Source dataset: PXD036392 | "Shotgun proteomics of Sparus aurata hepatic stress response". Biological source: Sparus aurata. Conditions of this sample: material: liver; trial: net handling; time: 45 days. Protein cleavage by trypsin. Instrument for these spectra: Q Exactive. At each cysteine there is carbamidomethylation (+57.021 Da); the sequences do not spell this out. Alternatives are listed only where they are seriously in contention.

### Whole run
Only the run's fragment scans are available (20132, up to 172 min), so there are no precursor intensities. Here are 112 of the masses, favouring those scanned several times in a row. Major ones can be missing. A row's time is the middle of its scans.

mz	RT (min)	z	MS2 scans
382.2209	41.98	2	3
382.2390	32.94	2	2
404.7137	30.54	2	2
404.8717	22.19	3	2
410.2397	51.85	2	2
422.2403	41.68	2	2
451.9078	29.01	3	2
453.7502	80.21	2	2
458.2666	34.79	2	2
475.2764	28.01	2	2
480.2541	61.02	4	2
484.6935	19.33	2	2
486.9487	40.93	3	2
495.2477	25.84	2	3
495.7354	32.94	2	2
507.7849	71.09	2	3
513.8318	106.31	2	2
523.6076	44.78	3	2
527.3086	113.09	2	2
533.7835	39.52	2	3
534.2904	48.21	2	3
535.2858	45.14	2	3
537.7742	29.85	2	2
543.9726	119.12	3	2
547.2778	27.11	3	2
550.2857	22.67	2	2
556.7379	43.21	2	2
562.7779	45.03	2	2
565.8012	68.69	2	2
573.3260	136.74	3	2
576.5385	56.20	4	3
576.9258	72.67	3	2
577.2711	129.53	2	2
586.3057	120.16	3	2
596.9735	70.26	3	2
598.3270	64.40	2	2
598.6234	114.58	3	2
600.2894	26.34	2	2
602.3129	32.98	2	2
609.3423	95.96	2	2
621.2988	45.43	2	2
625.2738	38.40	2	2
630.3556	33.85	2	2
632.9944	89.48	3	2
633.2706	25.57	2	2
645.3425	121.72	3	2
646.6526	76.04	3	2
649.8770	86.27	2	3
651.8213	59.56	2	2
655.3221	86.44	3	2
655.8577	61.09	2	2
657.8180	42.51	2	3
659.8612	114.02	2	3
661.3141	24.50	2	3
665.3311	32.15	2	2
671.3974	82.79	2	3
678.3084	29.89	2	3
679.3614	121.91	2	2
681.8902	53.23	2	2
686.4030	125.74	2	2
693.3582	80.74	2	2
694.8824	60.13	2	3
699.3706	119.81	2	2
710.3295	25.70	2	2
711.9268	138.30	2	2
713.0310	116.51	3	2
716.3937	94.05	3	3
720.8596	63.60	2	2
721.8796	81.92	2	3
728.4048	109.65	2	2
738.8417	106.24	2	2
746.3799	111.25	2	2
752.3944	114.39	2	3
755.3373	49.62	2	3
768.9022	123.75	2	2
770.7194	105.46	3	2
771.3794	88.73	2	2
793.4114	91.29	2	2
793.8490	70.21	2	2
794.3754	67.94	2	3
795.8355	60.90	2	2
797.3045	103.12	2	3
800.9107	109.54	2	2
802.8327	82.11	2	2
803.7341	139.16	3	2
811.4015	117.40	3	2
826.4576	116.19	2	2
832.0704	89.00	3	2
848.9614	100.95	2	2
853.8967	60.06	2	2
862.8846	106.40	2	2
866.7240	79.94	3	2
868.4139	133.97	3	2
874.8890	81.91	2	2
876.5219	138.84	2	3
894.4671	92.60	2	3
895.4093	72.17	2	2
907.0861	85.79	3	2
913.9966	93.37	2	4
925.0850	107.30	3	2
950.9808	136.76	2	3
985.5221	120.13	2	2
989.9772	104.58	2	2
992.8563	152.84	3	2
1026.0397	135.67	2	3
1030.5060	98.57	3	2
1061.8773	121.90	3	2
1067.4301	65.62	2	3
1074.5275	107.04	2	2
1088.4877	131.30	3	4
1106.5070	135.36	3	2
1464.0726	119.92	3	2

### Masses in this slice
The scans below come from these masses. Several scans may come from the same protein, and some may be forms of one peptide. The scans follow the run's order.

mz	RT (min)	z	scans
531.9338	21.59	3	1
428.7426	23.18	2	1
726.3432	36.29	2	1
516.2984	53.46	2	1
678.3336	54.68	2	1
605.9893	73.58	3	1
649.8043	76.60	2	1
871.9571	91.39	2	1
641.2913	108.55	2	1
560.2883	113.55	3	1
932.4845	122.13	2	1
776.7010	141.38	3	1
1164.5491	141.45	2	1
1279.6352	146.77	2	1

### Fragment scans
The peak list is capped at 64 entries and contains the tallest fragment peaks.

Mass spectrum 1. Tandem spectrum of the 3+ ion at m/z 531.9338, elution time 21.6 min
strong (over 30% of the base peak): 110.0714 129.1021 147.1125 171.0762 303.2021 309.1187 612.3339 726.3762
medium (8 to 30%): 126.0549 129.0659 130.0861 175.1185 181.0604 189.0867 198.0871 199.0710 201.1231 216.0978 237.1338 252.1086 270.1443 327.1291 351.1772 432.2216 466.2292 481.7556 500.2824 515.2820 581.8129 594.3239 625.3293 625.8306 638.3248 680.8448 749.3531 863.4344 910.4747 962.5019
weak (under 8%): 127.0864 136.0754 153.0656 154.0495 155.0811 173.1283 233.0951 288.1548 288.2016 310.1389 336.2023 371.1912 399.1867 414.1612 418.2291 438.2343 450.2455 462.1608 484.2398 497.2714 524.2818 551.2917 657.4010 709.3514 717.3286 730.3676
Proposed peptides:
1. ESQSTVVHNPPDGVK - very high
From: calcium/calmodulin-dependent protein kinase (camk2g, A0A671WWU9)
Explained peaks:
147.1125: y1
303.2021: y3
418.2291: y4
515.2820: y5
612.3339: y6
726.3762: y7
863.4344: y8
432.2216: y8^2
962.5019: y9
481.7556: y9^2
581.8129: y11^2
625.3293: y12^2
129.1021: y1-H2O
130.0861: y1-NH3
497.2714: y5-H2O
594.3239: y6-H2O
709.3514: y7-NH3
680.8448: y13-NH3^2
199.0710: b2-H2O
327.1291: b3-H2O
414.1612: b4-H2O
189.0867: a2
173.1283: int. TV-CO
198.0871: int. SQ-H2O
201.1231: int. TV
216.0978: int. SQ
237.1338: int. VH
252.1086: int. HN
270.1443: int. STV-H2O
288.1548: int. STV
310.1389: int. PPD
336.2023: int. VVH
351.1772: int. VHN
450.2455: int. VVHN
466.2292: int. PPDGV
110.0714: immonium H
625.8306: y12^2+i

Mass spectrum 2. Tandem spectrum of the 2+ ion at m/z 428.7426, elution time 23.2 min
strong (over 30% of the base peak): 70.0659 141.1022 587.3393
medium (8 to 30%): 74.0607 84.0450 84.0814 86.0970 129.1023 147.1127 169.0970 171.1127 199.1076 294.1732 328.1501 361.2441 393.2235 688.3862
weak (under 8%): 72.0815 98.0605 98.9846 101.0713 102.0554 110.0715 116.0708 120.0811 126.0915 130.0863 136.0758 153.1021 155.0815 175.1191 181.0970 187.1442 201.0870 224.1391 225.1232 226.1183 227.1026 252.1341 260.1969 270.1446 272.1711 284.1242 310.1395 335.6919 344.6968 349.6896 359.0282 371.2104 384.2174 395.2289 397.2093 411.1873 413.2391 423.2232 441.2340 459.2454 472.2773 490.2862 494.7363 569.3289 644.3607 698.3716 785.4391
Proposed peptides:
1. APTPETLK - very high
From: Cathepsin D (CTSDb, A0A024CHZ8)
Explained peaks:
147.1127: y1
260.1969: y2
361.2441: y3
490.2862: y4
587.3393: y5
294.1732: y5^2
688.3862: y6
344.6968: y6^2
785.4391: y7
393.2235: y7^2
169.0970: b2
270.1446: b3
129.1023: y1-H2O
130.0863: y1-NH3
472.2773: y4-H2O
569.3289: y5-H2O
335.6919: y6-H2O^2
384.2174: y7-H2O^2
252.1341: b3-H2O
141.1022: a2
171.1127: int. PT-CO
181.0970: int. PT-H2O
199.1076: int. PT
227.1026: int. PE
310.1395: int. TPE-H2O
328.1501: int. TPE
441.2340: int. PETL
70.0659: immonium P
74.0607: immonium T
84.0450: immonium E-H2O
84.0814: immonium K-NH3
86.0970: immonium L/I
102.0554: immonium E

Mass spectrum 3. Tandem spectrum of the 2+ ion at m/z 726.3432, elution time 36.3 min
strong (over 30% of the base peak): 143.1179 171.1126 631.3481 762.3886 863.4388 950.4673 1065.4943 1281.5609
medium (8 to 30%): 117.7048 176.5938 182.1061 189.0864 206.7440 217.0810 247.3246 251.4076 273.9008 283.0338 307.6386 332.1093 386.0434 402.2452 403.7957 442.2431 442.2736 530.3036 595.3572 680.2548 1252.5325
Proposed peptides:
1. AVSEDSTMTQINR - very high
From: Dolichyl-diphosphooligosaccharide--protein glycosyltransferase subunit 2 (RPN2, A0A671Z421)
Explained peaks:
402.2452: y3
530.3036: y4
631.3481: y5
762.3886: y6
863.4388: y7
950.4673: y8
1065.4943: y9
1281.5609: y11
171.1126: b2
143.1179: a2
189.0864: int. ST
217.0810: int. SE
332.1093: int. SED

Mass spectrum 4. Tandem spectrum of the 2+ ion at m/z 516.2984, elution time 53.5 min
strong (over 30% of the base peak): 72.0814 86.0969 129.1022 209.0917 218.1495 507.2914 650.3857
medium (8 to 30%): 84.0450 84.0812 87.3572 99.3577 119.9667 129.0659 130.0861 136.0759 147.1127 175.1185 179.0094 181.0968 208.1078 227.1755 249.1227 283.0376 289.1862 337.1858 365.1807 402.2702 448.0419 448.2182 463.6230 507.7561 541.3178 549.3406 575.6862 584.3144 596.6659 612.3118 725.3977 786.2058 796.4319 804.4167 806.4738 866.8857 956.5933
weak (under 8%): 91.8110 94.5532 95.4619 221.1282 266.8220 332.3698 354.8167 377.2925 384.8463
Proposed peptides:
1. QPGVTFIAAK - very high
From: Cathepsin D (CTSDb, A0A024CHZ8)
Explained peaks:
147.1127: y1
218.1495: y2
289.1862: y3
402.2702: y4
549.3406: y5
650.3857: y6
806.4738: y8
129.1022: y1-H2O
130.0861: y1-NH3
208.1078: b2-H2O
209.0917: b2-NH3
365.1807: b4-NH3
612.3118: b6-H2O
725.3977: b7-H2O
796.4319: b8-H2O
507.2914: parent-H2O^2
221.1282: int. TF-CO
249.1227: int. TF
72.0814: immonium V
84.0450: immonium Q-NH3
84.0812: immonium K-NH3
86.0969: immonium L/I

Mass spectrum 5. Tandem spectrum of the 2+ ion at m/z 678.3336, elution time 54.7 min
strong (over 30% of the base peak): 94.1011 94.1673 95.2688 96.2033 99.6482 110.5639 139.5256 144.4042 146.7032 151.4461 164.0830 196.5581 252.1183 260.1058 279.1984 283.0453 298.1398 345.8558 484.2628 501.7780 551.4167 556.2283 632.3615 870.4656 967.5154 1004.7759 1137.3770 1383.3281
Proposed peptides:
1. VCEPPDEVAAIR - high
From: Sialic acid acetylesterase (SIAE, A0A671VDY6)
Explained peaks:
870.4656: y8
967.5154: y9
484.2628: y9^2
260.1058: b2

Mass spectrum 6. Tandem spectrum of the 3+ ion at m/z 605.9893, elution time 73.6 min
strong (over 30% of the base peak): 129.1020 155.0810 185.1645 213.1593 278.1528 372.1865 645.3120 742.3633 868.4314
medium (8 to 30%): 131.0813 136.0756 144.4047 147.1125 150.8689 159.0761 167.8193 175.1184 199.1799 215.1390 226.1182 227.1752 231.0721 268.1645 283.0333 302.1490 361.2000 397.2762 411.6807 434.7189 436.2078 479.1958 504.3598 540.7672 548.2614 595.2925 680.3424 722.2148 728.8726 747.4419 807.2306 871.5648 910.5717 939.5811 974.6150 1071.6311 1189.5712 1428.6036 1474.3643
Proposed peptides:
1. VIFPGLPSHPQHEVMK - high
From: Cystathionine gamma-lyase (CTH, A0A671Z3I2)
Explained peaks:
147.1125: y1
278.1528: y2
868.4314: y7
434.7189: y7^2
1189.5712: y10
595.2925: y10^2
680.3424: y12^2
728.8726: y13^2
213.1593: b2
129.1020: y1-H2O
185.1645: a2
268.1645: int. PGL
302.1490: int. FPG

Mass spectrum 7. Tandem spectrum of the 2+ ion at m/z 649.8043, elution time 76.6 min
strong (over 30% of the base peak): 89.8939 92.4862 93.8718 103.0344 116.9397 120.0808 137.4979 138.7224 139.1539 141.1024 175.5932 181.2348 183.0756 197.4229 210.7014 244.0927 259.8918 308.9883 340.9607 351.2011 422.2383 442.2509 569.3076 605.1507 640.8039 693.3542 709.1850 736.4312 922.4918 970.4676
Proposed peptides:
1. QDGQSDVFAGFK - high
From: Cystathionine gamma-lyase (CTH, A0A671Z3I2)
Explained peaks:
351.2011: y3
422.2383: y4
569.3076: y5
244.0927: b2
640.8039: parent-H2O^2
120.0808: immonium F

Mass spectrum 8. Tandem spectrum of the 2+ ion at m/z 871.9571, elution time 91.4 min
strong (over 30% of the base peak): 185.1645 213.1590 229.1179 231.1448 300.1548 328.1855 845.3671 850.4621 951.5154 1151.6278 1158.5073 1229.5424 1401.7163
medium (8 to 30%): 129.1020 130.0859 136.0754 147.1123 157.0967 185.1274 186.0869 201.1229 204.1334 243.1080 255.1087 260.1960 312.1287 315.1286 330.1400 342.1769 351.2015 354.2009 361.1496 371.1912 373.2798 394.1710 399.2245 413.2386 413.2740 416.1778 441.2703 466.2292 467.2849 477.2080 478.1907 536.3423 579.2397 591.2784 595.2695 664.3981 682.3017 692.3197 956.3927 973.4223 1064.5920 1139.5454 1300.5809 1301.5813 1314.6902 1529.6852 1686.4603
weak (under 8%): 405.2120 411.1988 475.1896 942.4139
Proposed peptides:
1. VGGQSYSLTGEQYILK - high
From: Cathepsin D (CTSDb, A0A024CHZ8)
Explained peaks:
147.1123: y1
260.1960: y2
373.2798: y3
536.3423: y4
664.3981: y5
850.4621: y7
951.5154: y8
1064.5920: y9
1151.6278: y10
1314.6902: y11
1401.7163: y12
157.0967: b2
342.1769: b4
130.0859: y1-NH3
411.1988: b5-H2O
129.1020: a2
243.1080: int. GGQ
315.1286: int. GEQ
330.1400: int. GGQS
405.2120: int. QYI
416.1778: int. TGEQ
478.1907: int. GEQY
136.0754: immonium Y

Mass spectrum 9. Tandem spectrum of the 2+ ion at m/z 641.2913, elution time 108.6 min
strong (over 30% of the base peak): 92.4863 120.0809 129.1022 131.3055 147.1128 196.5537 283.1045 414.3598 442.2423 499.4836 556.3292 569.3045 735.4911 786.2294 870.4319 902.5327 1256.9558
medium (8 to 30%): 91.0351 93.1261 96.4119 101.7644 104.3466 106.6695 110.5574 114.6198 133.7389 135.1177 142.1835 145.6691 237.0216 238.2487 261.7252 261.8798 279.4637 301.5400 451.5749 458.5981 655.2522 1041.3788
Proposed peptides:
1. (-17.03)-QDGQSDVFAGFK - high
From: Cystathionine gamma-lyase (CTH, A0A671Z3I2)
Explained peaks:
147.1128: y1
569.3045: y5
870.4319: y8
129.1022: y1-H2O
120.0809: immonium F

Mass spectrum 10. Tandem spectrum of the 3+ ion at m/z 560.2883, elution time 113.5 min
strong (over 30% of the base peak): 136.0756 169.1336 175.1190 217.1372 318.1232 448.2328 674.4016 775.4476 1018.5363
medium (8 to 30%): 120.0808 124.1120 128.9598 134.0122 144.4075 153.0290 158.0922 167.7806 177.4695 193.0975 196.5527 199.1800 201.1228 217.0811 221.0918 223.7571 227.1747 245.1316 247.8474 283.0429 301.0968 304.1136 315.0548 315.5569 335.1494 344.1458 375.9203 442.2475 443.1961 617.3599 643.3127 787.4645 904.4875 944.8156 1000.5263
Proposed peptides:
1. LMTDSINETILLCR - very high
From: Asparagine--tRNA ligase, cytoplasmic (NARS1, A0A671V3Q9)
Explained peaks:
175.1190: y1
335.1494: y2
448.2328: y3
674.4016: y5
775.4476: y6
904.4875: y7
1018.5363: y8
245.1316: b2
158.0922: y1-NH3
318.1232: y2-NH3
1000.5263: y8-H2O
443.1961: b4-H2O
643.3127: b6-H2O
217.1372: a2
199.1800: int. IL-CO
201.1228: int. SI
217.0811: int. TD
227.1747: int. IL
304.1136: int. TDS

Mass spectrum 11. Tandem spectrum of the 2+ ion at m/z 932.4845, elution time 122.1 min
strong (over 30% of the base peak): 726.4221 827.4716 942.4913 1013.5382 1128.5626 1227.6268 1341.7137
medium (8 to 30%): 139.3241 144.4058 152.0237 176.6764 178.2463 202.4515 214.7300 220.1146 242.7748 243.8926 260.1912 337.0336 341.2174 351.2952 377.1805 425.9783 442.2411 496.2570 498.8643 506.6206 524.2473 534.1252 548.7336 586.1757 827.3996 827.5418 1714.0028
Proposed peptides:
1. AFTGFIVDADTPGIQVGR - high
From: Medium-chain specific acyl-CoA dehydrogenase, mitochondrial (ACADM, A0A671WIF2)
Explained peaks:
726.4221: y7
827.4716: y8
942.4913: y9
1013.5382: y10
1128.5626: y11
1227.6268: y12
377.1805: b4
524.2473: b5
442.2411: y4-NH3
496.2570: a5
341.2174: int. IQV

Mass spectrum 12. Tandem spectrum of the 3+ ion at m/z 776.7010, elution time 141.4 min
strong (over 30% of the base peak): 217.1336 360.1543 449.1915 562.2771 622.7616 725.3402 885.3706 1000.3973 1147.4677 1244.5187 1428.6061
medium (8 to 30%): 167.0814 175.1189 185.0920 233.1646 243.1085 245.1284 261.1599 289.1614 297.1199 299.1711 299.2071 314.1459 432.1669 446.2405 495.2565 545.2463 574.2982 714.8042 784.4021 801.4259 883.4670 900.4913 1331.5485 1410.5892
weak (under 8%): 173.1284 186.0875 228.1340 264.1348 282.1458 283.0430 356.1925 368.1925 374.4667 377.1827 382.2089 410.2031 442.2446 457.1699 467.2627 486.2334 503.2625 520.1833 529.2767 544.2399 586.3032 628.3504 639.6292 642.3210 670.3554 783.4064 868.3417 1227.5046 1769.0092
Proposed peptides:
1. FLQNALGGVPSPFDCYLCNR - very high
From: Cystathionine gamma-lyase (CTH, A0A671Z3I2)
Explained peaks:
175.1189: y1
289.1614: y2
449.1915: y3
562.2771: y4
725.3402: y5
885.3706: y6
1000.3973: y7
1147.4677: y8
1244.5187: y9
622.7616: y9^2
1331.5485: y10
1428.6061: y11
714.8042: y11^2
261.1599: b2
503.2625: b4
574.2982: b5
801.4259: b8
900.4913: b9
432.1669: y3-NH3
545.2463: y4-NH3
868.3417: y6-NH3
1410.5892: y11-H2O
486.2334: b4-NH3
670.3554: b6-NH3
784.4021: b8-NH3
883.4670: b9-NH3
233.1646: a2
167.0814: int. PS-H2O
185.0920: int. PS
186.0875: int. NA
217.1336: int. PF-CO
228.1340: int. LGG
243.1085: int. QN
245.1284: int. PF
264.1348: int. PSP-H2O
282.1458: int. PSP
299.1711: int. NAL
314.1459: int. QNA
356.1925: int. LQN
360.1543: int. PFD
520.1833: int. PFDC
544.2399: int. PSPFD

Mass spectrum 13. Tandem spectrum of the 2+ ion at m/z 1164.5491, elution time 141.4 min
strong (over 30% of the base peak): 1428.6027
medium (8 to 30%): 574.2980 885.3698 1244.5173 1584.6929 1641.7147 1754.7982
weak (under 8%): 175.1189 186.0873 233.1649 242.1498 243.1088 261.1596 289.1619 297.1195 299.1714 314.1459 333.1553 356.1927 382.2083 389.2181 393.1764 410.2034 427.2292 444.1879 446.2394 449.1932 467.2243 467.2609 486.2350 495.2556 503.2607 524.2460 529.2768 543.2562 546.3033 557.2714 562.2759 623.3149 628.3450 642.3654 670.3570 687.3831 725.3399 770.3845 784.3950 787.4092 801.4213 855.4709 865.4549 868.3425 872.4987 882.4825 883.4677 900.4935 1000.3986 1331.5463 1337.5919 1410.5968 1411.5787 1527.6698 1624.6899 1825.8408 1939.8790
Same neutral mass as scan 12, in a different charge state and at about the same time. Recurring here: that scan's y3, y4, y5, y6, y7, y9, y10 and y11.
Proposed peptides:
1. FLQNALGGVPSPFDCYLCNR - very high
From: Cystathionine gamma-lyase (CTH, A0A671Z3I2)
Explained peaks:
175.1189: y1
289.1619: y2
449.1932: y3
562.2759: y4
725.3399: y5
885.3698: y6
1000.3986: y7
1244.5173: y9
1331.5463: y10
1428.6027: y11
1527.6698: y12
1584.6929: y13
1641.7147: y14
1754.7982: y15
1825.8408: y16
1939.8790: y17
261.1596: b2
389.2181: b3
503.2607: b4
574.2980: b5
687.3831: b6
801.4213: b8
900.4935: b9
868.3425: y6-NH3
1410.5968: y11-H2O
1411.5787: y11-NH3
1624.6899: y14-NH3
486.2350: b4-NH3
557.2714: b5-NH3
670.3570: b6-NH3
784.3950: b8-NH3
882.4825: b9-H2O
883.4677: b9-NH3
233.1649: a2
546.3033: a5
872.4987: a9
186.0873: int. NA
242.1498: int. LQ
243.1088: int. QN
299.1714: int. NAL
314.1459: int. QNA
356.1927: int. LQN
427.2292: int. LQNA

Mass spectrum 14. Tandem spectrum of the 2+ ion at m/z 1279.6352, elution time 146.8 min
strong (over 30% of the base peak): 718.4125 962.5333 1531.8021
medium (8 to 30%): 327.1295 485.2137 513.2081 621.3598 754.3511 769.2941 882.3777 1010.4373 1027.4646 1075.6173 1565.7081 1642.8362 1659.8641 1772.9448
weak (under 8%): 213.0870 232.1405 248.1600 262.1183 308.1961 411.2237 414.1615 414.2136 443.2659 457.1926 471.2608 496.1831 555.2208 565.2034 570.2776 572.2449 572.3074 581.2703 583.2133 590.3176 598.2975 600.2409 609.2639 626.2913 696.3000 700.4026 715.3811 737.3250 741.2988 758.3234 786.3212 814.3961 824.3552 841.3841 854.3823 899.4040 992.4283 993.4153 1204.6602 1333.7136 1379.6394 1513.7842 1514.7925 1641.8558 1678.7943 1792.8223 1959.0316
Proposed peptides:
1. WSPDNWLQPTEELPFPPLYTK - very high
From: Phytanoyl-CoA dioxygenase domain-containing protein 1 (PHYHD1, A0A671W6S3)
Explained peaks:
248.1600: y2
411.2237: y3
621.3598: y5
718.4125: y6
962.5333: y8
1075.6173: y9
1204.6602: y10
1333.7136: y11
1531.8021: y13
1659.8641: y14
1772.9448: y15
1959.0316: y16
600.2409: b5
786.3212: b6
899.4040: b7
1027.4646: b8
700.4026: y6-H2O
1513.7842: y13-H2O
1641.8558: y14-H2O
1642.8362: y14-NH3
583.2133: b5-NH3
769.2941: b6-NH3
882.3777: b7-NH3
1010.4373: b8-NH3
572.2449: a5
758.3234: a6
213.0870: int. PD
308.1961: int. PPL
327.1295: int. PDN
414.1615: int. SPDN
414.2136: int. NWL
457.1926: int. PTEE
471.2608: int. PPLY
513.2081: int. PDNW
570.2776: int. PTEEL
572.3074: int. PPLYT
626.2913: int. PDNWL
715.3811: int. PFPPLY
754.3511: int. PDNWLQ
1514.7925: y13-H2O+i

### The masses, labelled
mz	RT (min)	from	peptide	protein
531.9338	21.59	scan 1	ESQSTVVHNPPDGVK	camk2g
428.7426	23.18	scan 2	APTPETLK	CTSDb
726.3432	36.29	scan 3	AVSEDSTMTQINR	RPN2
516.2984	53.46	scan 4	QPGVTFIAAK	CTSDb
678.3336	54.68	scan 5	VCEPPDEVAAIR	SIAE
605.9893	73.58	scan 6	VIFPGLPSHPQHEVMK	CTH
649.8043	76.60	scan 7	QDGQSDVFAGFK	CTH
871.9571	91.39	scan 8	VGGQSYSLTGEQYILK	CTSDb
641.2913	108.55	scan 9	(-17.03)-QDGQSDVFAGFK	CTH
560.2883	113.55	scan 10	LMTDSINETILLCR	NARS1
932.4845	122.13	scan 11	AFTGFIVDADTPGIQVGR	ACADM
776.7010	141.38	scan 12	FLQNALGGVPSPFDCYLCNR	CTH
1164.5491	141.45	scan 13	FLQNALGGVPSPFDCYLCNR	CTH
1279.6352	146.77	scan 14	WSPDNWLQPTEELPFPPLYTK	PHYHD1

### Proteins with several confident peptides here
- Scans 2, 4 and 8: 3 peptides of Cathepsin D (CTSDb, A0A024CHZ8). These scans cover residues 62-69, 171-180 and 328-343 of its 396 residues.
- Scans 6, 7, 9, 12 and 13: 3 peptides of Cystathionine gamma-lyase (CTH, A0A671Z3I2). These scans cover residues 7-18, 245-264 and 296-311 of its 461 residues.